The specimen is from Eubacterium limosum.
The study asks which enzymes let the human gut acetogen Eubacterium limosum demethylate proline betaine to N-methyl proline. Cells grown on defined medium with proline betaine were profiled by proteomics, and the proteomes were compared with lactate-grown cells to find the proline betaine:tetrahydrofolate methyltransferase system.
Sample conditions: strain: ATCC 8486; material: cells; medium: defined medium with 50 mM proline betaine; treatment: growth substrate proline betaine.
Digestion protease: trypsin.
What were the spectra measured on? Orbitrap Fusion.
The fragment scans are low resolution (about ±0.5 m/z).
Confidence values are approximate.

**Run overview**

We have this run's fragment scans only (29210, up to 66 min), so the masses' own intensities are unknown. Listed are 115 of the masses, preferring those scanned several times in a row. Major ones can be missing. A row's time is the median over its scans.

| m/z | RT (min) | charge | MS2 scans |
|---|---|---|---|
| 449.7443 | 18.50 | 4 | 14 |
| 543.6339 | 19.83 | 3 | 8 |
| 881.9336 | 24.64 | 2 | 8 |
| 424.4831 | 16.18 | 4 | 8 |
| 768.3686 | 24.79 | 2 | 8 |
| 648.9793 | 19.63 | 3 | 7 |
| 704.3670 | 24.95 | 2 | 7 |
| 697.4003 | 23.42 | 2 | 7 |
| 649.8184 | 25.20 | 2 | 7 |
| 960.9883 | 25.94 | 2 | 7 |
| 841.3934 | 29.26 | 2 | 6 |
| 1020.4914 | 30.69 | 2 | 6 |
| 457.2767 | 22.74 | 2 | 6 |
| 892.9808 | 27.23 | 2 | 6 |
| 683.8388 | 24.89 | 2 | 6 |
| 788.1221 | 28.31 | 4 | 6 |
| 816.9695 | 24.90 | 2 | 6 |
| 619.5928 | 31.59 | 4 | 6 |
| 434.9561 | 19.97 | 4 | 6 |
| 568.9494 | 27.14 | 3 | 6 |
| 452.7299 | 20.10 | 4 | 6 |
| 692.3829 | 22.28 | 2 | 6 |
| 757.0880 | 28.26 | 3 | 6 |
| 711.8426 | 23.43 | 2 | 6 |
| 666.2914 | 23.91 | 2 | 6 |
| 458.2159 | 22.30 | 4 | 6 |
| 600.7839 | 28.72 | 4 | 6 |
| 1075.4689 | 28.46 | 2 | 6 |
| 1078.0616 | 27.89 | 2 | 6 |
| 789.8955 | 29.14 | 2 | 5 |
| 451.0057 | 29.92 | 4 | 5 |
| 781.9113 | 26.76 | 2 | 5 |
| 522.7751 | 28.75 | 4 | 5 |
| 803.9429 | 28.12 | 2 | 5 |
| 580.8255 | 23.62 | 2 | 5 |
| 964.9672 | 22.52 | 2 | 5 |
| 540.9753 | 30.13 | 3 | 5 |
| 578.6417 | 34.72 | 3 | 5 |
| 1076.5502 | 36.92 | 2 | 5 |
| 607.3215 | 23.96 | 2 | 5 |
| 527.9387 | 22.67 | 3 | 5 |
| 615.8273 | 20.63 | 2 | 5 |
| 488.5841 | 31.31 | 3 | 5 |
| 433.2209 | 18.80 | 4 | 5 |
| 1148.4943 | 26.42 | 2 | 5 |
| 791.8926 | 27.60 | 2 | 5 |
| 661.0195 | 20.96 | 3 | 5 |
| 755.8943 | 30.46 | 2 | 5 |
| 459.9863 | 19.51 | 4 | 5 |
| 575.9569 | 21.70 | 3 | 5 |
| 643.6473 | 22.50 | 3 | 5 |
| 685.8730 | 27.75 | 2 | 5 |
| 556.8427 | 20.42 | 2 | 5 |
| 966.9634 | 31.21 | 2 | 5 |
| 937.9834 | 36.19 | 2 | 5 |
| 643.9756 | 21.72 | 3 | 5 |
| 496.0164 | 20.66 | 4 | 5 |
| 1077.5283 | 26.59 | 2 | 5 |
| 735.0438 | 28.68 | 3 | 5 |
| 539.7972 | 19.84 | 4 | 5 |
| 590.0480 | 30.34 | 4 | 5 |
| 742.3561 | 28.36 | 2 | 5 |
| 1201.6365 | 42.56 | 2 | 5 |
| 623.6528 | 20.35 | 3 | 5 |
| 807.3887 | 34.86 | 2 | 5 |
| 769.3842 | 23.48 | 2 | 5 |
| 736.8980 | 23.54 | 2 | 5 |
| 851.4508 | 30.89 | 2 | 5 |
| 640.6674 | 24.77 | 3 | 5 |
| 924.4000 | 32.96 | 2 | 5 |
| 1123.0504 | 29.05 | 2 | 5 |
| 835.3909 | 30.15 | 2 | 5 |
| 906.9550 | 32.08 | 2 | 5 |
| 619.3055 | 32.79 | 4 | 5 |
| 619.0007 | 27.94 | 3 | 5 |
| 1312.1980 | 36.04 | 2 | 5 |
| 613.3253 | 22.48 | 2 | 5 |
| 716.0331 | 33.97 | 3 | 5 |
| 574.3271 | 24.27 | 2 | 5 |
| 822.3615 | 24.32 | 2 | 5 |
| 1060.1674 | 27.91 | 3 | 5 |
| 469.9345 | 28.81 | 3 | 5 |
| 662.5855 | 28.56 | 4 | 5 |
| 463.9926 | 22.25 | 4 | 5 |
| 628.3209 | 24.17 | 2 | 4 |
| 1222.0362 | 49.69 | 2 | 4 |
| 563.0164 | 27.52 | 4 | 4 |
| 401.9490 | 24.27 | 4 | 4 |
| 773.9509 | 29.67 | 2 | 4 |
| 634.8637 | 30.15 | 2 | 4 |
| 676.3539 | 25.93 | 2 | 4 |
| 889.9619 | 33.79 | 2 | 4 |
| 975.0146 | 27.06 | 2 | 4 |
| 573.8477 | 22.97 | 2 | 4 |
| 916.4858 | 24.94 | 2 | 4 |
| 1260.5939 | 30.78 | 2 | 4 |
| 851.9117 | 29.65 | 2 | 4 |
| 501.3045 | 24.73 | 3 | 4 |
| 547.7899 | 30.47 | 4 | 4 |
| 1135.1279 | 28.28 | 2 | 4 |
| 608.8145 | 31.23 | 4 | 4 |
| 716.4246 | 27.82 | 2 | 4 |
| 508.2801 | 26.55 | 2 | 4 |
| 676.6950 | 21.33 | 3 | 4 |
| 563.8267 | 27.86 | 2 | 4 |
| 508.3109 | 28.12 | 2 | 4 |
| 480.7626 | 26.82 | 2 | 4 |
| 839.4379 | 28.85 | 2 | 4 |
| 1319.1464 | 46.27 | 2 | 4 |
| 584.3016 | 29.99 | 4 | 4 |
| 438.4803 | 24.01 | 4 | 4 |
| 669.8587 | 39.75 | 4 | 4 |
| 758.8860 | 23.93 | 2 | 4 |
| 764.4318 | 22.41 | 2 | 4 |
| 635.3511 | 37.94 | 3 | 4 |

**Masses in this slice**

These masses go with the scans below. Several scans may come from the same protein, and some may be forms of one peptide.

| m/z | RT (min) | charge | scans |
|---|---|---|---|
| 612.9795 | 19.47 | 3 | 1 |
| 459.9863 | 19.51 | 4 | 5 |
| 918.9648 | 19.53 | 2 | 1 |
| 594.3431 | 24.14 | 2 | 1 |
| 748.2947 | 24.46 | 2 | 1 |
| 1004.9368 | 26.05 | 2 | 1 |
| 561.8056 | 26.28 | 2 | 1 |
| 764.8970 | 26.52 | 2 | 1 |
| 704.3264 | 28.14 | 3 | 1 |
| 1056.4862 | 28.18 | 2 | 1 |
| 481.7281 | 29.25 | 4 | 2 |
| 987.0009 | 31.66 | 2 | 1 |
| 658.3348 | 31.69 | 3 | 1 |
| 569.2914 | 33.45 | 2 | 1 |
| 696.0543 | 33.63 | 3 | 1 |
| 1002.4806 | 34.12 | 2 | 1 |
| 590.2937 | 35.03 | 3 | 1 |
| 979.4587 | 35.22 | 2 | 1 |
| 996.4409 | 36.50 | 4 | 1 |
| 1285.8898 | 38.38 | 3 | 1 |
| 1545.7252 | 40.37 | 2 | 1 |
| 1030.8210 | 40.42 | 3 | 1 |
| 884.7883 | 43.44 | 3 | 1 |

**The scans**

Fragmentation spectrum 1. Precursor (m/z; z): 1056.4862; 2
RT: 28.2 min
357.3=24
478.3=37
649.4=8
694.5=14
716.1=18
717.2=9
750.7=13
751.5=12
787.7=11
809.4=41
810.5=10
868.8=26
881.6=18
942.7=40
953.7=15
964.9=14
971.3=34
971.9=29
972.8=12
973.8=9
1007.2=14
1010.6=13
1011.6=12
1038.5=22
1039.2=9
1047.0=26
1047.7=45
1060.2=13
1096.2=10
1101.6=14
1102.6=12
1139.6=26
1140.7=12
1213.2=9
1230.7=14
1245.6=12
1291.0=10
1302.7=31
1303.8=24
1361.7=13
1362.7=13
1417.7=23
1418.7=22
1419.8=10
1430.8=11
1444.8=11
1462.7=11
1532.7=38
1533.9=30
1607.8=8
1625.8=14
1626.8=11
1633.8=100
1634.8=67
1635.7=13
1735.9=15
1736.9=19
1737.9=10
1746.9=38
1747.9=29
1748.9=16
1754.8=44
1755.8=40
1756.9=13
Peak labels: y(3) +PLK 357.3 | y(5) +YE 649.4 | y(7) +MT 881.6 | y(8) +E 1010.6 | y(9) +E 1139.6 | y(10) +Y 1302.7 | y(11) +D 1417.7 | y(12) +D 1532.7 | y(13) +T 1633.8 | y(14) +L 1746.9 | y(15)^2 +H 942.7 | y(16)^2 +G 971.3 | b(5) 478.3 | b(7) +TD 694.5 | b(8) +D 809.4 | b(10) +YE 1101.6 | b(11) +E 1230.7 | b(12) +M 1361.7 | b(13) +T 1462.7 | b(14) +Y 1625.8 | b(15) +E 1754.8 | b(14)-H2O 1607.8 | prec-H2O^2 1047.0 | b(8) M+1 810.5 | b(10) M+1 1102.6 | y(9) M+1 1140.7 | y(10) M+1 1303.8 | b(12) M+1 1362.7 | y(11) M+1 1418.7 | y(12) M+1 1533.9 | b(14) M+1 1626.8 | y(13) M+1 1634.8 | y(14) M+1 1747.9 | b(15) M+1 1755.8
Candidate: VAGHLTDDYEEMTYEPLK picked at isotope +1, probability 0.99
From: Vitamin B12-dependent ribonucleotide reductase (B2M23_17070, A0AAC9QWY7)

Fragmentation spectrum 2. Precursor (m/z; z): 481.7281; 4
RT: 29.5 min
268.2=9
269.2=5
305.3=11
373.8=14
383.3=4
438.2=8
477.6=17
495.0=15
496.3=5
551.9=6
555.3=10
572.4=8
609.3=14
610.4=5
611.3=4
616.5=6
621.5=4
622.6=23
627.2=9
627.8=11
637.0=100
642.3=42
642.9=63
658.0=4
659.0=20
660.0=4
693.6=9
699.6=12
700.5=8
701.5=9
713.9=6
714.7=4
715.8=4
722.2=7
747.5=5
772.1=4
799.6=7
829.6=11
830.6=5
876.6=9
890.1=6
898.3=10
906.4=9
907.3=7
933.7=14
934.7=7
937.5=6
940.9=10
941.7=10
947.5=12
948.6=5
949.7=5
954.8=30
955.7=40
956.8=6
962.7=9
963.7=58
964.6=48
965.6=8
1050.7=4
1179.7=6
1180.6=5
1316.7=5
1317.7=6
Peak labels: no assignments
Candidate: none found

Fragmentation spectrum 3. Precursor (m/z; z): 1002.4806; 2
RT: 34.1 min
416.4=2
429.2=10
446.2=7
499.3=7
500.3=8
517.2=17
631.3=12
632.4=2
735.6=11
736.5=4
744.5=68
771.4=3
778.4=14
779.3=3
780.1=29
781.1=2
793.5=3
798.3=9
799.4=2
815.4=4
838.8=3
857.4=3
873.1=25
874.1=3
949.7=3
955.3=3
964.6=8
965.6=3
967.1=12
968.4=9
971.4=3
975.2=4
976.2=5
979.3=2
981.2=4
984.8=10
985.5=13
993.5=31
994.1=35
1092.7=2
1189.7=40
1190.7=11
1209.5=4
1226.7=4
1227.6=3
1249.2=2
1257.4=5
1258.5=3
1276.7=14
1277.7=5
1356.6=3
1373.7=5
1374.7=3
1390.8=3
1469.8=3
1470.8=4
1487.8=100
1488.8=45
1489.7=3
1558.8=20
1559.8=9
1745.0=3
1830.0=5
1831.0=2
Peak labels: y(4) 416.4 | y(6) +NT 631.3 | y(7) +F 778.4 | y(8) +W 964.6 | y(9) +Q 1092.7 | y(10) +P 1189.7 | y(11) +S 1276.7 | y(12) +N 1390.8 | y(13) +P 1487.8 | y(13)^2 744.5 | y(14) +A 1558.8 | y(14)^2 780.1 | y(15) +W 1745.0 | y(15)^2 873.1 | b(3) +QMW 446.2 | b(4) +A 517.2 | b(7) +PNS 815.4 | b(10) +PQW 1226.7 | b(16) 1830.0 | y(13)-H2O^2 735.6 | b(3)-NH3 429.2 | b(4)-H2O 499.3 | b(4)-NH3 500.3 | b(7)-NH3 798.3 | b(10)-NH3 1209.5 | b(11)-NH3 1356.6 | prec-H2O^2 993.5 | y(6) M+1 632.4 | y(7) M+1 779.3 | b(7)-NH3 M+1 799.4 | y(8) M+1 965.6 | y(10) M+1 1190.7 | b(10) M+1 1227.6 | y(11) M+1 1277.7 | y(13) M+1 1488.8 | y(14) M+1 1559.8 | b(16) M+1 1831.0
Candidate: QMWAPNSPQWFNTGLAR, probability 0.99
From: Vitamin B12-dependent ribonucleotide reductase (B2M23_17070, A0AAC9QWY7)

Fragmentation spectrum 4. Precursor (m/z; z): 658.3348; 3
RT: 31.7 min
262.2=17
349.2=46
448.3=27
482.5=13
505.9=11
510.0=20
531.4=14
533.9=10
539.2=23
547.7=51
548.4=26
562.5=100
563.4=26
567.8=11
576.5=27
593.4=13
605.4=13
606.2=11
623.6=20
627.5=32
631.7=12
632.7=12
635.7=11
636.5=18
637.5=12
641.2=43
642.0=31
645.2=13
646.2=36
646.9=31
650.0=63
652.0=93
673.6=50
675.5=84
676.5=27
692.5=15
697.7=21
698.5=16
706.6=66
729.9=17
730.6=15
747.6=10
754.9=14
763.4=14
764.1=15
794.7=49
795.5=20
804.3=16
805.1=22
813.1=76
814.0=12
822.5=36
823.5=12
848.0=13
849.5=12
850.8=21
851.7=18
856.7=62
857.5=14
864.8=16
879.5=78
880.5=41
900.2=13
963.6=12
Peak labels: y(2) +SR 262.2 | y(3) +S 349.2 | y(4) +V 448.3 | y(5) +N 562.5 | y(6) +L 675.5 | y(7) +F 822.5 | y(8) +G 879.5 | y(9)^2 +M 505.9 | y(11)^2 +EN 627.5 | y(14)^2 +ELL 805.1 | b(7) 849.5 | b(8) +N 963.6 | b(8)^2 482.5 | b(9)^2 +M 547.7 | b(10)^2 +G 576.5 | b(11)^2 +F 650.0 | b(12)^2 +L 706.6 | b(13)^2 +N 763.4 | b(14)^2 +V 813.1 | b(15)^2 +S 856.7 | b(16)^2 +S 900.2 | y(5) M+1 563.4 | y(6) M+1 676.5 | y(7) M+1 823.5 | y(8) M+1 880.5
Candidate: INHELLENMGFLNVSSR, probability 0.99
From: Vitamin B12-dependent ribonucleotide reductase (B2M23_17070, A0AAC9QWY7)

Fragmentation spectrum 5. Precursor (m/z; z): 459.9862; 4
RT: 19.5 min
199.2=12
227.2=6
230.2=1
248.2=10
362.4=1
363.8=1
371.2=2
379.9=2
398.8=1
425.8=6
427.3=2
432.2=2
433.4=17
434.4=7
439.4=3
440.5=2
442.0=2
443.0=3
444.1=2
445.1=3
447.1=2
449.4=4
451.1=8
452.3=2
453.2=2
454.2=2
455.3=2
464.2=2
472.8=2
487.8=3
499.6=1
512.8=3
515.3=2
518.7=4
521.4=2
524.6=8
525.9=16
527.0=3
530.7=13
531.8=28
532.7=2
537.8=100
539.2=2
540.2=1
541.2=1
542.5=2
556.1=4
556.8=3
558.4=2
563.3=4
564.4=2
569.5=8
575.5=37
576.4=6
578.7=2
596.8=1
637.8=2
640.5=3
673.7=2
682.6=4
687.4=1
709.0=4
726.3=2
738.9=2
Peak labels: y(2) +TK 248.2 | y(5) +VSE 563.3 | y(11)^2 640.5 | y(12)^2 +H 709.0 | y(14)^3 +GH 537.8 | y(15)^3 +L 575.5 | b(2) +LL 227.2 | b(5) +GHH 558.4 | b(14)^3 530.7 | y(15)-H2O^3 569.5 | a(2) 199.2
Candidate: LLGHHSISEHYVSETK, probability 0.99
From: Vitamin B12-dependent ribonucleotide reductase (B2M23_17070, A0AAC9QWY7)

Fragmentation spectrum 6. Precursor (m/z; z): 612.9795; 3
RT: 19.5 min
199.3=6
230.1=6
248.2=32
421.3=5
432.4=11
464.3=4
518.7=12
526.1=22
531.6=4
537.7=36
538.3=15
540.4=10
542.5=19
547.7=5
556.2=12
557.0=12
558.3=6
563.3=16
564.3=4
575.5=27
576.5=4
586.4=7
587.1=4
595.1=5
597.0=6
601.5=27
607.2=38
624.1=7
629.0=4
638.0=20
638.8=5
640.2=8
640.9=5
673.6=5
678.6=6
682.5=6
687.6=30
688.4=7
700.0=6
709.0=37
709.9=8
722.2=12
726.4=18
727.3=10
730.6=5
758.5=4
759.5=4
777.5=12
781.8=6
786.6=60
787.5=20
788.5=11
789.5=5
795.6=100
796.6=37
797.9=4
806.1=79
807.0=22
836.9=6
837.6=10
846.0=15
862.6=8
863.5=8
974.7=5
Same neutral mass as scan 5, in a different charge state and at about the same time. Recurring here: that scan's b(5), y(2), y(5), y(11)^2, y(12)^2, y(14)^3 and y(15)^3.
Peak labels: y(2) +TK 248.2 | y(4) +SE 464.3 | y(5) +V 563.3 | y(6) +Y 726.4 | y(7) +H 863.5 | y(7)^2 432.4 | y(10)^2 +ISE 597.0 | y(11)^2 +S 640.2 | y(12)^2 +H 709.0 | y(13)^2 +H 777.5 | y(13)^3 518.7 | y(14)^2 +G 806.1 | y(14)^3 537.7 | y(15)^2 +L 862.6 | y(15)^3 575.5 | b(4) 421.3 | b(5) +H 558.3 | b(7) +SI 758.5 | b(9) +SE 974.7 | b(10)^2 +H 556.2 | b(11)^2 +Y 638.0 | b(12)^2 +V 687.6 | b(14)^2 +SE 795.6 | b(15)^2 +T 846.0 | y(2)-H2O 230.1 | b(14)-H2O^2 786.6 | a(2) 199.3 | y(9)^2 or b(5)-H2O 540.4 | prec-H2O^3 607.2 | y(5) M+1 564.3 | y(6) M+1 727.3
Candidate: LLGHHSISEHYVSETK, probability 0.99
From: Vitamin B12-dependent ribonucleotide reductase (B2M23_17070, A0AAC9QWY7)

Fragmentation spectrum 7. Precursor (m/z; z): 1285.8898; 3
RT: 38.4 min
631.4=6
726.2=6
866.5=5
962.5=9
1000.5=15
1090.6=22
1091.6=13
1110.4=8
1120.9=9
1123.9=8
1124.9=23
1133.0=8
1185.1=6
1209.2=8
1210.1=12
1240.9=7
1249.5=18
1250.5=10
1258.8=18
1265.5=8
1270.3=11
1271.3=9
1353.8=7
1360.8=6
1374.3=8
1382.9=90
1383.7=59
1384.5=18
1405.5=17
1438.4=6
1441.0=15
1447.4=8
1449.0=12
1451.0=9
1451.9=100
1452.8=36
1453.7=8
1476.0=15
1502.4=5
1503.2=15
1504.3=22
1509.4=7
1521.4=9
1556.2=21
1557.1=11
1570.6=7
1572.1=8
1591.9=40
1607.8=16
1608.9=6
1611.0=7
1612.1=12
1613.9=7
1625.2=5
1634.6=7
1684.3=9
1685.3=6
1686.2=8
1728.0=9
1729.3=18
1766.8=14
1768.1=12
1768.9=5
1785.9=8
Peak labels: y(10) 962.5 | y(13) +HTC(+57.02) 1360.8 | y(22)^2 1249.5 | y(25)^2 +PGL 1382.9 | y(26)^2 +D 1441.0 | y(27)^2 +A 1476.0 | y(28)^2 +C(+57.02) 1556.2 | y(29)^2 +A 1591.9 | y(31)^2 +SW 1728.0 | y(33)^3 +TA 1210.1 | b(10) 1090.6 | b(25)^2 1447.4 | y(25)-H2O^2 1374.3 | b(7)-H2O 726.2 | b(20)-H2O^2 1110.4 | b(10) M+1 1091.6
Candidate: INTASWAC(+57.02)ADPGLQFDDLFN(+0.98)AWHTC(+57.02)PGGEDGDTSK picked at isotope +1, probability 0.40; or INTASWAC(+57.02)ADPGLQ(+0.98)FDDLFNAWHTC(+57.02)PGGEDGDTSK picked at isotope +1, probability 0.35; or INTASWAC(+57.02)ADPGLQFDDLFNAWHTC(+57.02)PGGEDGDTSK picked at isotope +2, probability 0.10; or other, probability 0.15
Deamidation and a 13C precursor both add about 1 Da.
From: Vitamin B12-dependent ribonucleotide reductase (B2M23_17070, A0AAC9QWY7)

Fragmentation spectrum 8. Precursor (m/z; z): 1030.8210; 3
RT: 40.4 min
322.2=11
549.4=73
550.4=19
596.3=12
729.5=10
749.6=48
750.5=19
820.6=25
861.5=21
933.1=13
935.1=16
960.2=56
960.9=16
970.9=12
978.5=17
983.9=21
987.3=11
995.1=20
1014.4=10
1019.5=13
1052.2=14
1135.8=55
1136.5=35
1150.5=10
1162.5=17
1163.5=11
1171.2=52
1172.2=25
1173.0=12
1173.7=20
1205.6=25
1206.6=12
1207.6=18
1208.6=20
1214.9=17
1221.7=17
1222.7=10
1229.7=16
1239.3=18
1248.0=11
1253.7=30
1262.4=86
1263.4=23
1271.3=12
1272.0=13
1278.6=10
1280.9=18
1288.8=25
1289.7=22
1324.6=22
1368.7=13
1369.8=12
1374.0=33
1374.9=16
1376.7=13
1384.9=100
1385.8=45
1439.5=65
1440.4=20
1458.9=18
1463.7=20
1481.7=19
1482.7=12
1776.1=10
Peak labels: y(2) +FR 322.2 | y(4) +NI 549.4 | y(6) +SI 749.6 | y(7) +A 820.6 | y(10) +C(+57.02)NL 1207.6 | y(11) +A 1278.6 | y(15)^2 861.5 | y(16)^2 +F 935.1 | y(17)^2 +A 970.9 | y(18)^2 +Y 1052.2 | y(22)^2 1288.8 | b(9) 987.3 | b(10) +Y 1150.5 | b(11) +A 1221.7 | b(12) +F 1368.7 | b(13) +L 1481.7 | b(20)^2 1135.8 | b(21)^2 +A 1171.2 | b(22)^2 +S 1214.9 | b(23)^2 +I 1271.3 | b(25)^2 +NI 1384.9 | b(13)-H2O 1463.7 | b(17)-H2O^2 933.1 | b(22)-H2O^2 1205.6 | b(23)-H2O^2 1262.4 | y(4) M+1 550.4 | y(6) M+1 750.5 | b(11) M+1 1222.7 | b(12) M+1 1369.8 | b(13) M+1 1482.7
Candidate: INATNPC(+57.02)SEYAFLNDTAC(+57.02)NLASINIFR picked at isotope +1, probability 0.99
From: Vitamin B12-dependent ribonucleotide reductase (B2M23_17070, A0AAC9QWY7)

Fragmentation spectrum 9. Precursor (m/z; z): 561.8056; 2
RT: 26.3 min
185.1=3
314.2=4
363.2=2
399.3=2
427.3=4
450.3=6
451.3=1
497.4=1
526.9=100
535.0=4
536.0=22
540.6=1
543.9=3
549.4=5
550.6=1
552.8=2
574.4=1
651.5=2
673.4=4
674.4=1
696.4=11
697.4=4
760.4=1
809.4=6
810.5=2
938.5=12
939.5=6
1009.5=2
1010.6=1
Peak labels: y(3) +TDK 363.2 | y(4) +S 450.3 | y(5) +V 549.4 | y(6) +F 696.4 | y(7) +I 809.4 | y(8) +E 938.5 | b(2) +IA 185.1 | b(3) +E 314.2 | b(4) +I 427.3 | b(5) +F 574.4 | b(6) +V 673.4 | b(7) +S 760.4 | prec-H2O^2 552.8 | y(4) M+1 451.3 | b(6) M+1 674.4 | y(6) M+1 697.4 | y(7) M+1 810.5 | y(8) M+1 939.5
Candidate: IAEIFVSTDK, probability 0.99
From: Vitamin B12-dependent ribonucleotide reductase (B2M23_17070, A0AAC9QWY7)

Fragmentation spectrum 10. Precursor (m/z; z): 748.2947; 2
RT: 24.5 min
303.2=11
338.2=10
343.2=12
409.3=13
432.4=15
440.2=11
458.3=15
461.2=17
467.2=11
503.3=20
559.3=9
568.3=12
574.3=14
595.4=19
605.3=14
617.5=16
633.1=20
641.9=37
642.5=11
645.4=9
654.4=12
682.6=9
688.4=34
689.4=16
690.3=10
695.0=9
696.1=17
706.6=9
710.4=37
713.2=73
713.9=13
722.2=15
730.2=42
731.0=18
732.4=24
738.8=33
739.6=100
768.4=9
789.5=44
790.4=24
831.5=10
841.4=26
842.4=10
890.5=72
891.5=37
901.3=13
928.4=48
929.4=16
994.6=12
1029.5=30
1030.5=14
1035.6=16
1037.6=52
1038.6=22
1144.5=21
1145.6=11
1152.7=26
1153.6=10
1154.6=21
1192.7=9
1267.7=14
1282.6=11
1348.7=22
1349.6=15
Peak labels: y(2) +YR 338.2 | y(3) +A 409.3 | y(5) +GE 595.4 | y(6) +D 710.4 | y(7) +M 841.4 | y(8) +S 928.4 | y(9) +T 1029.5 | y(10) +D 1144.5 | y(11)^2 +Y 654.4 | b(4) 467.2 | b(5) +T 568.3 | b(8) +SMD 901.3 | b(7)-H2O 768.4 | prec-H2O^2 739.6 | y(7) M+1 842.4 | y(8) M+1 929.4 | y(9) M+1 1030.5 | y(10) M+1 1145.6
Candidate: MGYDTSMDGEAYR, probability 0.99
From: Vitamin B12-dependent ribonucleotide reductase (B2M23_17070, A0AAC9QWY7)

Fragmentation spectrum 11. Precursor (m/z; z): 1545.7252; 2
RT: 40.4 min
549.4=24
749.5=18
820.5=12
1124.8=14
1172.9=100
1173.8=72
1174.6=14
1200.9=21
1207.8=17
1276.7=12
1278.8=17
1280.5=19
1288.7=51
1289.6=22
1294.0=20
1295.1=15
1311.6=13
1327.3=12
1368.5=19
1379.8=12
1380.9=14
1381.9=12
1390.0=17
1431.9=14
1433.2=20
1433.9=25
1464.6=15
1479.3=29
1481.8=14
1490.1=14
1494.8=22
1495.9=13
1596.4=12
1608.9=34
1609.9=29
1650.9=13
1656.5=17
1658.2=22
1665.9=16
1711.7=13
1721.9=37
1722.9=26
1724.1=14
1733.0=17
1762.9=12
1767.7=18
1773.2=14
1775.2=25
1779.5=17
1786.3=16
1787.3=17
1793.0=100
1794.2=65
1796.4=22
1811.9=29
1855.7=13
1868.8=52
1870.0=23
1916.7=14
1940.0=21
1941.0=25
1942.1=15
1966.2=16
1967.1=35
Peak labels: y(4) 549.4 | y(6) +SI 749.5 | y(7) +A 820.5 | y(10) +C(+57.02)NL 1207.8 | y(11) +A 1278.8 | y(12) +T 1379.8 | y(13) +D 1494.8 | y(14) +N 1608.9 | y(15) +L 1721.9 | y(16) +F 1868.8 | y(17) +A 1940.0 | y(22)^2 1288.7 | y(25)^2 +ATN 1431.9 | b(12) 1368.5 | b(13) +L 1481.8 | b(16) +NDT 1811.9 | b(13)-NH3 1464.6 | y(13) M+1 1495.9 | y(14) M+1 1609.9 | y(15) M+1 1722.9 | y(16) M+1 1870.0 | y(17) M+1 1941.0
Candidate: INATNPC(+57.02)SEYAFLNDTAC(+57.02)NLASINIFR picked at isotope +1, probability 0.98
From: Vitamin B12-dependent ribonucleotide reductase (B2M23_17070, A0AAC9QWY7)

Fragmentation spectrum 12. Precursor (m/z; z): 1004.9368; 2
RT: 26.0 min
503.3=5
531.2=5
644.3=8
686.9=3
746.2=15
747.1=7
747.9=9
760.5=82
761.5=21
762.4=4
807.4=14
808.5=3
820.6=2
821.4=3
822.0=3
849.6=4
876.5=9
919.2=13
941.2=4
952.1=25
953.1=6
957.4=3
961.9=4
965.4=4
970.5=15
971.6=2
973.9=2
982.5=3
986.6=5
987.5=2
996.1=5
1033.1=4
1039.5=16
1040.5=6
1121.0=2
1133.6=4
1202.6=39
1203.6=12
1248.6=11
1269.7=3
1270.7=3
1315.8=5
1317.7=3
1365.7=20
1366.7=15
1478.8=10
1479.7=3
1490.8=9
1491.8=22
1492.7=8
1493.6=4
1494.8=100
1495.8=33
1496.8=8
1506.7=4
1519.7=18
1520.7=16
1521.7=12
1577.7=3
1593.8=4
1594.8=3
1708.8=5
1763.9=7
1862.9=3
Peak labels: y(7) 761.5 | y(8) +D 876.5 | y(9) +Y 1039.5 | y(10) +Y 1202.6 | y(11) +Y 1365.7 | y(12) +L 1478.8 | y(13) +D 1593.8 | y(14) +D 1708.8 | y(15)^2 +K 919.2 | b(5) 531.2 | b(6) +L 644.3 | b(7) +Y 807.4 | b(8) +Y 970.5 | b(9) +Y 1133.6 | b(10) +D 1248.6 | b(12) +EE 1506.7 | b(13) +A 1577.7 | b(15) +GE 1763.9 | b(16) +V 1862.9 | prec-H2O^2 996.1 | y(7) M+1 762.4 | b(7) M+1 808.5 | b(8) M+1 971.6 | y(9) M+1 1040.5 | y(10) M+1 1203.6 | y(11) M+1 1366.7 | y(12) M+1 1479.7 | y(13) M+1 1594.8
Candidate: GDKDDLYYYDEEAGEVK, probability 0.99
From: Vitamin B12-dependent ribonucleotide reductase (B2M23_17070, A0AAC9QWY7)

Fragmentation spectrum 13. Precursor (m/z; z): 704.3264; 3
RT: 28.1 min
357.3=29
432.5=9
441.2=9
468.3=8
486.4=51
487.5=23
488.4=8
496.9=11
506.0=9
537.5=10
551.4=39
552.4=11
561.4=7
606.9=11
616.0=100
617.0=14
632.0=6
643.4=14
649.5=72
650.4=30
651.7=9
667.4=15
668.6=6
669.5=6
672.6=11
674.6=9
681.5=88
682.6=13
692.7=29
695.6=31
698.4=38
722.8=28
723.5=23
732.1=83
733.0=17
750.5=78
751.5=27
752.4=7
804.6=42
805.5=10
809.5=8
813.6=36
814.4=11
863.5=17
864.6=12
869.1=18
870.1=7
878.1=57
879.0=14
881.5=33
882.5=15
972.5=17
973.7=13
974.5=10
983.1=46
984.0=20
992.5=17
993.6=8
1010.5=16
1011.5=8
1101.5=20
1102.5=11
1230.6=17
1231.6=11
Peak labels: y(3) +PLK 357.3 | y(4) +E 486.4 | y(5) +Y 649.5 | y(6) +T 750.5 | y(7) +M 881.5 | y(8) +E 1010.5 | y(8)^2 506.0 | b(8) 809.5 | b(9) +Y 972.5 | b(10) +E 1101.5 | b(10)^2 551.4 | b(11) +E 1230.6 | b(11)^2 616.0 | b(12)^2 +M 681.5 | b(13)^2 +T 732.1 | b(14)^2 +Y 813.6 | b(15)^2 +E 878.1 | b(17)^2 +PL 983.1 | y(4)-H2O 468.3 | y(7)-H2O 863.5 | y(8)-H2O 992.5 | b(11)-H2O^2 606.9 | b(14)-H2O^2 804.6 | b(15)-H2O^2 869.1 | prec-H2O^3 698.4 | y(4) M+1 487.5 | y(5) M+1 650.4 | y(6) M+1 751.5 | y(7)-H2O M+1 864.6 | y(7) M+1 882.5 | b(9) M+1 973.7 | y(8)-H2O M+1 993.6 | y(8) M+1 1011.5 | b(10) M+1 1102.5 | b(11) M+1 1231.6
Candidate: VAGHLTDDYEEMTYEPLK, probability 0.99
From: Vitamin B12-dependent ribonucleotide reductase (B2M23_17070, A0AAC9QWY7)

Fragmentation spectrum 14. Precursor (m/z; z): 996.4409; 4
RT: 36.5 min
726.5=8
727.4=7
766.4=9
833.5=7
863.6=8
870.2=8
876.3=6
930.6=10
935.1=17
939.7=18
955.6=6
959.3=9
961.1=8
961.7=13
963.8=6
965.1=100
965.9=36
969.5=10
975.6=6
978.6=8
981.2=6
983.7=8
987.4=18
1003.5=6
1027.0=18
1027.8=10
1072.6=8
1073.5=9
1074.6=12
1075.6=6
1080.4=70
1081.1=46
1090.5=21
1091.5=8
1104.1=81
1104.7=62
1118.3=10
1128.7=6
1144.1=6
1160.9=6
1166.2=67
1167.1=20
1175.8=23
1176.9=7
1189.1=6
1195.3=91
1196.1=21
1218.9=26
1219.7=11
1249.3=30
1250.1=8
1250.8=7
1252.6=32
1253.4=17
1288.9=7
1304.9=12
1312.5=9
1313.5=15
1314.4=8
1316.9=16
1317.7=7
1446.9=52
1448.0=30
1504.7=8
Peak labels: y(17)^2 930.6 | y(20)^2 +DLF 1118.3 | y(21)^2 +D 1175.8 | y(22)^2 +F 1249.3 | y(23)^2 +Q 1313.5 | y(26)^3 +PGL 965.1 | y(28)^3 +AD 1027.0 | y(29)^3 +C(+57.02) 1080.4 | y(30)^3 +A 1104.1 | y(31)^3 +W 1166.2 | y(32)^3 +S 1195.3 | y(33)^3 +A 1218.9 | y(34)^3 +T 1252.6 | y(11)-H2O or b(10)-H2O 1072.6 | y(11)-NH3 or b(10)-NH3 1073.5 | y(11) or b(10) 1090.5 | y(26)^2 or b(25)^2 1446.9
Candidate: INTASWAC(+57.02)ADPGLQFDDLFNAWHTC(+57.02)PGGEDGDTSKK picked at isotope +1, probability 0.75; or INTASWAC(+57.02)ADPGLQFDDLFN(+0.98)AWHTC(+57.02)PGGEDGDTSKK, probability 0.05; or other, probability 0.20
From: Vitamin B12-dependent ribonucleotide reductase (B2M23_17070, A0AAC9QWY7), if the peptide is right

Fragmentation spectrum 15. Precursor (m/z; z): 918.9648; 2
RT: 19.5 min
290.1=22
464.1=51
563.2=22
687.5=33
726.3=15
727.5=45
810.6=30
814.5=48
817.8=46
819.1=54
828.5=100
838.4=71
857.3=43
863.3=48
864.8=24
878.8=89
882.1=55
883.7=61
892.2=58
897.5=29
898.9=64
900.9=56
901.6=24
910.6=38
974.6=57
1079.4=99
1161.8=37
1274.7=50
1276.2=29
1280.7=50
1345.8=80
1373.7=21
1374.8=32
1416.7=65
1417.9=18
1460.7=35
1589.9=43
Same neutral mass as scan 6, in a different charge state and at about the same time. Recurring here: scan 6's b(9), b(12)^2, y(4), y(5), y(6) and y(7).
Peak labels: y(4) 464.1 | y(5) +V 563.2 | y(6) +Y 726.3 | y(7) +H 863.3 | y(9) +SE 1079.4 | y(12) +HSI 1416.7 | b(9) 974.6 | b(11) +HY 1274.7 | b(12) +V 1373.7 | b(12)^2 687.5 | b(13) +S 1460.7 | b(14) +E 1589.9 | y(12) M+1 1417.9
Candidate: LLGHHSISEHYVSETK, probability 0.99
From: Vitamin B12-dependent ribonucleotide reductase (B2M23_17070, A0AAC9QWY7)

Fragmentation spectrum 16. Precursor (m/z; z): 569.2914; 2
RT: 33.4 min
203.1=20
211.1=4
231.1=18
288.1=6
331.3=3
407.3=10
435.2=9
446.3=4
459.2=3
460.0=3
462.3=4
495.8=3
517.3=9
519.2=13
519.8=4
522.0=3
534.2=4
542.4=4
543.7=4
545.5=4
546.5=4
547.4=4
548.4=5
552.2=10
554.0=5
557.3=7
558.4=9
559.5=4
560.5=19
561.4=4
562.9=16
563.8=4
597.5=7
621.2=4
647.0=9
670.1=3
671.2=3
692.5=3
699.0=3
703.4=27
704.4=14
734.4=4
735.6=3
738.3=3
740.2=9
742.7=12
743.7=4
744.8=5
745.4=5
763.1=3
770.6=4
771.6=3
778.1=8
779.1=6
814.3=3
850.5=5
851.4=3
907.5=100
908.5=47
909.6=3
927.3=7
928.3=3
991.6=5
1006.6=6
Peak labels: y(3) +ALK 331.3 | y(4) +D 446.3 | y(5) +A 517.3 | y(6) +W 703.4 | y(7) +F 850.5 | y(8) +G 907.5 | y(9) +V 1006.6 | b(2) +MV 231.1 | b(3) +G 288.1 | b(4) +F 435.2 | b(5) +W 621.2 | b(9) 991.6 | a(2) 203.1 | a(4) 407.3 | prec-H2O^2 560.5 | y(6) M+1 704.4 | y(7) M+1 851.4 | y(8) M+1 908.5
Candidate: MVGFWADALK, probability 0.99
From: Vitamin B12-dependent ribonucleotide reductase (B2M23_17070, A0AAC9QWY7)

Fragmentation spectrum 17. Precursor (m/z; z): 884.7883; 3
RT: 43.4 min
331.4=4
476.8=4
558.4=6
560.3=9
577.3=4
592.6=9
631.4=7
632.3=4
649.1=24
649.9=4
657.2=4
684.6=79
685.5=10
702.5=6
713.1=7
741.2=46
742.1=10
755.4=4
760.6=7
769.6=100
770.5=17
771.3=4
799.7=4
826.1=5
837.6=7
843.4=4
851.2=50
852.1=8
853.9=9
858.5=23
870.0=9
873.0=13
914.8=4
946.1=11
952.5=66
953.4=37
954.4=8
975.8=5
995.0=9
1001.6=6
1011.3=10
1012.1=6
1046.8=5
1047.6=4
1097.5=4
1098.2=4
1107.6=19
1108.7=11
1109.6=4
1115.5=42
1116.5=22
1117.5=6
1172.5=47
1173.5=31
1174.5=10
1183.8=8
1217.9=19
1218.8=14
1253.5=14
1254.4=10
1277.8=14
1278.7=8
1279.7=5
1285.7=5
Peak labels: y(5) 577.3 | y(8) +PYD 952.5 | y(8)^2 476.8 | y(9) +Y 1115.5 | y(9)^2 558.4 | y(10) +G 1172.5 | y(11) +L 1285.7 | b(13) 1183.8 | b(13)^2 592.6 | b(14)^2 +L 649.1 | b(15)^2 +A 684.6 | b(16)^2 +L 741.2 | b(17)^2 +G 769.6 | b(18)^2 +Y 851.2 | y(5)-NH3 560.3 | y(9)-H2O 1097.5 | y(19)-H2O^2 1011.3 | b(17)-H2O^2 760.6 | y(8) M+1 953.4 | y(9) M+1 1116.5 | y(10) M+1 1173.5
Candidate: TTGLGLANAASLILALGYPYDSDEAR, probability 0.90
From: Vitamin B12-dependent ribonucleotide reductase (B2M23_17070, A0AAC9QWY7)

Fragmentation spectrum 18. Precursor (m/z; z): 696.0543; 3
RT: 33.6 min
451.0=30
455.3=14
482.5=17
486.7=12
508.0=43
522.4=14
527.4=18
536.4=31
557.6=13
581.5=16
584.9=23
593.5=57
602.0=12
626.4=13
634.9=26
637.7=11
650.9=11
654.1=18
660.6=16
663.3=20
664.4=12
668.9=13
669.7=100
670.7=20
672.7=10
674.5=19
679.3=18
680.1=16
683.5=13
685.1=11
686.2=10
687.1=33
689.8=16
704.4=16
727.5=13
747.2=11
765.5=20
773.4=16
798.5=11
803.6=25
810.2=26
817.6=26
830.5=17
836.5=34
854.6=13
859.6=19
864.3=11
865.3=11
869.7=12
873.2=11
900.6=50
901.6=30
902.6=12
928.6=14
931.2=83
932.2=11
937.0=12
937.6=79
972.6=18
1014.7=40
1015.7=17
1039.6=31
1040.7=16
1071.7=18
Peak labels: y(6) 704.4 | y(7) +V 803.6 | y(8) +P 900.6 | y(9) +N 1014.7 | y(9)^2 508.0 | y(10)^2 +V 557.6 | y(17)^2 873.2 | b(5) 455.3 | b(10) 972.6 | b(11) +V 1071.7 | b(11)^2 536.4 | b(12)^2 +N 593.5 | b(7)-H2O 581.5 | y(8) M+1 901.6 | y(9) M+1 1015.7
Candidate: KLVGGGSMEIVNPVMEIALK picked at isotope +1, probability 0.90
From: Vitamin B12-dependent ribonucleotide reductase (B2M23_17070, A0AAC9QWY7)

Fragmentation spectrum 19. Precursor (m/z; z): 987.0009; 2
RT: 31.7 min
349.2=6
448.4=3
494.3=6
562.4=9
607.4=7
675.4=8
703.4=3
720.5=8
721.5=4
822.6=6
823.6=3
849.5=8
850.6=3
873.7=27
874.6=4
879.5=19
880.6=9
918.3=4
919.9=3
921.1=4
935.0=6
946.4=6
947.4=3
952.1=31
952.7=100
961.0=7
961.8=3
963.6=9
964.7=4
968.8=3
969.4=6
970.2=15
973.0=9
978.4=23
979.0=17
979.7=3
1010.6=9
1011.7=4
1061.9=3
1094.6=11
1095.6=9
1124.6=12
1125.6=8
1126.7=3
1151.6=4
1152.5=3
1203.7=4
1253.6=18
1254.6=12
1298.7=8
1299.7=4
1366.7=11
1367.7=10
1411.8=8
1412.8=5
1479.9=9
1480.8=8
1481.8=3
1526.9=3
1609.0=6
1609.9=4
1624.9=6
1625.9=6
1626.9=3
The same neutral mass as scan 4, at another charge and at about the same time. The peaks in common include scan 4's b(7), b(8), y(3), y(4), y(5), y(6), y(7) and y(8).
Peak labels: y(3) +SSR 349.2 | y(4) +V 448.4 | y(5) +N 562.4 | y(6) +L 675.4 | y(7) +F 822.6 | y(8) +G 879.5 | y(9) +M 1010.6 | y(10) +N 1124.6 | y(11) +E 1253.6 | y(12) +L 1366.7 | y(13) +L 1479.9 | y(14) +E 1609.0 | y(15)^2 +H 873.7 | b(4) 494.3 | b(5) +L 607.4 | b(6) +L 720.5 | b(7) +E 849.5 | b(8) +N 963.6 | b(9) +M 1094.6 | b(10) +G 1151.6 | b(11) +F 1298.7 | b(12) +L 1411.8 | b(14) +NV 1624.9 | b(6)-NH3 703.4 | b(8)-NH3 946.4 | prec-H2O^2 978.4 | b(6) M+1 721.5 | y(7) M+1 823.6 | b(7) M+1 850.6 | y(8) M+1 880.6 | b(8)-NH3 M+1 947.4 | b(8) M+1 964.7 | y(9) M+1 1011.7 | b(9) M+1 1095.6 | y(10) M+1 1125.6 | b(10) M+1 1152.5 | y(11) M+1 1254.6 | b(11) M+1 1299.7 | y(12) M+1 1367.7 | b(12) M+1 1412.8 | y(13) M+1 1480.8 | y(14) M+1 1609.9 | b(14) M+1 1625.9
Candidate: INHELLENMGFLNVSSR, probability 0.99
From: Vitamin B12-dependent ribonucleotide reductase (B2M23_17070, A0AAC9QWY7)

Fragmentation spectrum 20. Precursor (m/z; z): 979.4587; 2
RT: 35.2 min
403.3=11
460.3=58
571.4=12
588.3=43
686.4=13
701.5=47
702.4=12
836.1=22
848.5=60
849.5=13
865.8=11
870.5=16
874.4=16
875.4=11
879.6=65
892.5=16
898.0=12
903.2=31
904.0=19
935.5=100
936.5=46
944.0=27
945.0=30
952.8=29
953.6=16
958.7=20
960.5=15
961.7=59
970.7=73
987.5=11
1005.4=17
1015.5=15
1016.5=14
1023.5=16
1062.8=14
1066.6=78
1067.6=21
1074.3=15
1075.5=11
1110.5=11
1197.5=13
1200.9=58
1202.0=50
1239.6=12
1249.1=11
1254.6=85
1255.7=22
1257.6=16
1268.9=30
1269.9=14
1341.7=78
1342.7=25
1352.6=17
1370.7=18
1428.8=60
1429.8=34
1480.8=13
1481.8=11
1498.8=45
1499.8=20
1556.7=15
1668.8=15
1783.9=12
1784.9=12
Peak labels: y(3) +LDR 403.3 | y(4) +G 460.3 | y(5) +Q 588.3 | y(6) +L 701.5 | y(7) +F 848.5 | y(8) +S 935.5 | y(9) +M 1066.6 | y(10) +M 1197.5 | y(11) +G 1254.6 | y(12) +S 1341.7 | y(13) +S 1428.8 | y(14) +Q 1556.7 | y(16)^2 +GG 836.1 | y(17)^2 +S 879.6 | b(10) 892.5 | b(11) +M 1023.5 | b(12) +S 1110.5 | b(13) +F 1257.6 | b(14) +L 1370.7 | b(15) +Q 1498.8 | b(17) +GL 1668.8 | b(18) +D 1783.9 | y(17)-H2O^2 870.5 | b(8)-H2O 686.4 | b(10)-H2O 874.4 | b(11)-H2O 1005.4 | b(13)-H2O 1239.6 | b(14)-H2O 1352.6 | b(15)-H2O 1480.8 | prec-H2O^2 970.7 | y(6) M+1 702.4 | y(7) M+1 849.5 | y(8) M+1 936.5 | y(9) M+1 1067.6 | y(11) M+1 1255.7 | y(12) M+1 1342.7 | y(13) M+1 1429.8 | b(15)-H2O M+1 1481.8 | b(15) M+1 1499.8 | b(18) M+1 1784.9
Candidate: LSSGGQSSGMMSFLQGLDR, probability 0.99
From: Vitamin B12-dependent ribonucleotide reductase (B2M23_17070, A0AAC9QWY7)

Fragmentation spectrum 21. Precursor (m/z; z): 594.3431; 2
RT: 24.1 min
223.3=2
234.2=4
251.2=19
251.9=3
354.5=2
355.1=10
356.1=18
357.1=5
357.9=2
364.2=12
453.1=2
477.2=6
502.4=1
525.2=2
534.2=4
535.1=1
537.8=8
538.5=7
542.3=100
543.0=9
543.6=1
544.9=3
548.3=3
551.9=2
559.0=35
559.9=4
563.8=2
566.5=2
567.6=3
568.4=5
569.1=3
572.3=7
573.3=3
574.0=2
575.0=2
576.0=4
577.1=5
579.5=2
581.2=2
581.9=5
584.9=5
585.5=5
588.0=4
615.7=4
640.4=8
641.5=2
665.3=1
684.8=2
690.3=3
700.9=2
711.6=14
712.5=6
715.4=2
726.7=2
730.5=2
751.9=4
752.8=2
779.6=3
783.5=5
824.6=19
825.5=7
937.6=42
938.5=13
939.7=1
Peak labels: y(6) 640.4 | y(8) +LA 824.6 | y(9) +L 937.6 | y(10)^2 +H 537.8 | b(2) +IH 251.2 | b(3) +L 364.2 | b(5) +LA 548.3 | y(7)^2 or b(6)^2 356.1 | b(6) or y(7) 711.6 | y(6) M+1 641.5 | y(8) M+1 825.5 | y(9) M+1 938.5
Candidate: IHLLAYTTGAK, probability 0.99
From: Vitamin B12-dependent ribonucleotide reductase (B2M23_17070, A0AAC9QWY7)

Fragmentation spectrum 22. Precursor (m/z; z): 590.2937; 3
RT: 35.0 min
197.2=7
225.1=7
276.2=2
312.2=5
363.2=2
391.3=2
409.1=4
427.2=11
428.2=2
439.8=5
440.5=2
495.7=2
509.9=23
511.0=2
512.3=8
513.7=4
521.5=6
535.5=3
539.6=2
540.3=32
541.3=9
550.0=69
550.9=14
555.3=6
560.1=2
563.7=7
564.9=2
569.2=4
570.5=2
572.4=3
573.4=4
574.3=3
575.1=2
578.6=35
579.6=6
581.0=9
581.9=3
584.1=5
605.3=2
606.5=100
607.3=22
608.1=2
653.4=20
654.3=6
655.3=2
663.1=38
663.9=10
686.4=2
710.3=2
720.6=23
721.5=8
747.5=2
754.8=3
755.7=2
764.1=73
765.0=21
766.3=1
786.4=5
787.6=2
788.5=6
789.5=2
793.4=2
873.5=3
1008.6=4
Peak labels: y(3) +DEK 391.3 | y(7)^2 439.8 | y(8)^2 +Y 521.5 | y(9)^2 +G 550.0 | y(10)^2 +L 606.5 | y(11)^2 +I 663.1 | y(12)^2 +D 720.6 | y(13)^2 +S 764.1 | y(13)^3 509.9 | b(2)-H2O 225.1 | b(3)-H2O 312.2 | b(4)-H2O 427.2 | b(5)-H2O 540.3 | b(6)-H2O 653.4 | b(8)-H2O 873.5 | b(4)-H2O M+1 428.2 | b(5)-H2O M+1 541.3 | b(6)-H2O M+1 654.3
Candidate: EISDILGYMLDKDEK, probability 0.99
From: Vitamin B12-dependent ribonucleotide reductase (B2M23_17070, A0AAC9QWY7)

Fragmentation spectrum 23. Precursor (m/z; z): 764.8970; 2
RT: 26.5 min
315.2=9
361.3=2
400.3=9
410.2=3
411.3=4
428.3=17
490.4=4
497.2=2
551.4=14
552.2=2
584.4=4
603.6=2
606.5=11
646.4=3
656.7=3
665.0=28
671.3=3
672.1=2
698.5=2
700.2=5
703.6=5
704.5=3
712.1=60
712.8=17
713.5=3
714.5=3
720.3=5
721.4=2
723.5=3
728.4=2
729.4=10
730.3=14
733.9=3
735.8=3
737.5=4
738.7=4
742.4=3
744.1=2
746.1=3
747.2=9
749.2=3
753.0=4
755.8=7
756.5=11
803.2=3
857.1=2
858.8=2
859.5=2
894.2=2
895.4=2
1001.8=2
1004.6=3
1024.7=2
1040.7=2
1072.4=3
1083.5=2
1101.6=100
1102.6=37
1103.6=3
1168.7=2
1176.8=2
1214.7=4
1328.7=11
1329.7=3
Peak labels: y(3) +DVK 361.3 | y(4) +E 490.4 | y(9) 1004.6 | y(10) +P 1101.6 | y(10)^2 551.4 | y(11) +L 1214.7 | y(12) +N 1328.7 | y(12)^2 665.0 | b(3) +TVN 315.2 | b(4) +L 428.3 | b(11) 1168.7 | y(10)-H2O 1083.5 | b(4)-H2O 410.2 | b(4)-NH3 411.3 | a(4) 400.3 | a(6) 584.4 | y(10) M+1 1102.6 | y(12) M+1 1329.7
Candidate: TVNLPSNAEIEDVK, probability 0.99
From: Vitamin B12-dependent ribonucleotide reductase (B2M23_17070, A0AAC9QWY7)

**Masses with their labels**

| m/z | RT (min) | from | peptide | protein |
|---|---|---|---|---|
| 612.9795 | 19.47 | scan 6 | LLGHHSISEHYVSETK | Vitamin B12-dependent ribonucleotide reductase (A0AAC9QWY7) |
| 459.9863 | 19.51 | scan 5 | LLGHHSISEHYVSETK | Vitamin B12-dependent ribonucleotide reductase (A0AAC9QWY7) |
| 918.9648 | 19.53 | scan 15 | LLGHHSISEHYVSETK | Vitamin B12-dependent ribonucleotide reductase (A0AAC9QWY7) |
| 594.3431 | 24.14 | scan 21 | IHLLAYTTGAK | Vitamin B12-dependent ribonucleotide reductase (A0AAC9QWY7) |
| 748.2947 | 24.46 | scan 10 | MGYDTSMDGEAYR | Vitamin B12-dependent ribonucleotide reductase (A0AAC9QWY7) |
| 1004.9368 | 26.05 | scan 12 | GDKDDLYYYDEEAGEVK | Vitamin B12-dependent ribonucleotide reductase (A0AAC9QWY7) |
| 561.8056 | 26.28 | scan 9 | IAEIFVSTDK | Vitamin B12-dependent ribonucleotide reductase (A0AAC9QWY7) |
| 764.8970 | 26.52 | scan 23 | TVNLPSNAEIEDVK | Vitamin B12-dependent ribonucleotide reductase (A0AAC9QWY7) |
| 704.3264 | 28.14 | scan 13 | VAGHLTDDYEEMTYEPLK | Vitamin B12-dependent ribonucleotide reductase (A0AAC9QWY7) |
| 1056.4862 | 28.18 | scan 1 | VAGHLTDDYEEMTYEPLK picked at isotope +1 | Vitamin B12-dependent ribonucleotide reductase (A0AAC9QWY7) |
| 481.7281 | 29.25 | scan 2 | not assigned | - |
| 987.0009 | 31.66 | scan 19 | INHELLENMGFLNVSSR | Vitamin B12-dependent ribonucleotide reductase (A0AAC9QWY7) |
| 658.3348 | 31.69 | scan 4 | INHELLENMGFLNVSSR | Vitamin B12-dependent ribonucleotide reductase (A0AAC9QWY7) |
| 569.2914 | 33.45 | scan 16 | MVGFWADALK | Vitamin B12-dependent ribonucleotide reductase (A0AAC9QWY7) |
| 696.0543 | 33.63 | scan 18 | KLVGGGSMEIVNPVMEIALK picked at isotope +1 | Vitamin B12-dependent ribonucleotide reductase (A0AAC9QWY7) |
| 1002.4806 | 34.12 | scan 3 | QMWAPNSPQWFNTGLAR | Vitamin B12-dependent ribonucleotide reductase (A0AAC9QWY7) |
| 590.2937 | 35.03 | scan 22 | EISDILGYMLDKDEK | Vitamin B12-dependent ribonucleotide reductase (A0AAC9QWY7) |
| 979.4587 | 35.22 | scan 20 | LSSGGQSSGMMSFLQGLDR | Vitamin B12-dependent ribonucleotide reductase (A0AAC9QWY7) |
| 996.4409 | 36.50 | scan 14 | INTASWAC(+57.02)ADPGLQFDDLFNAWHTC(+57.02)PGGEDGDTSKK picked at isotope +1 (uncertain) | Vitamin B12-dependent ribonucleotide reductase (A0AAC9QWY7), if the peptide is right |
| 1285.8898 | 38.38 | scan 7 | INTASWAC(+57.02)ADPGLQFDDLFN(+0.98)AWHTC(+57.02)PGGEDGDTSK picked at isotope +1 (uncertain) | Vitamin B12-dependent ribonucleotide reductase (A0AAC9QWY7) |
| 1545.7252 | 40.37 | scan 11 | INATNPC(+57.02)SEYAFLNDTAC(+57.02)NLASINIFR picked at isotope +1 | Vitamin B12-dependent ribonucleotide reductase (A0AAC9QWY7) |
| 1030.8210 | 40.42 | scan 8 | INATNPC(+57.02)SEYAFLNDTAC(+57.02)NLASINIFR picked at isotope +1 | Vitamin B12-dependent ribonucleotide reductase (A0AAC9QWY7) |
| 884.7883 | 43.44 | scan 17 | TTGLGLANAASLILALGYPYDSDEAR | Vitamin B12-dependent ribonucleotide reductase (A0AAC9QWY7) |

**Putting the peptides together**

- Scans 1, 3, 4, 5, 6, 7, 8, 9, 10, 11, 12, 13, 15, 16, 17, 18, 19, 20, 21, 22 and 23: 16 peptides of Vitamin B12-dependent ribonucleotide reductase (B2M23_17070, A0AAC9QWY7). These scans cover residues 92-101, 126-142, 148-164, 187-202, 224-242, 289-301, 356-390, 395-421, 469-494, 542-576, 629-648, 656-670, 721-734, 736-746 and 828-837 of its 979 residues. Scan 14 may belong here too.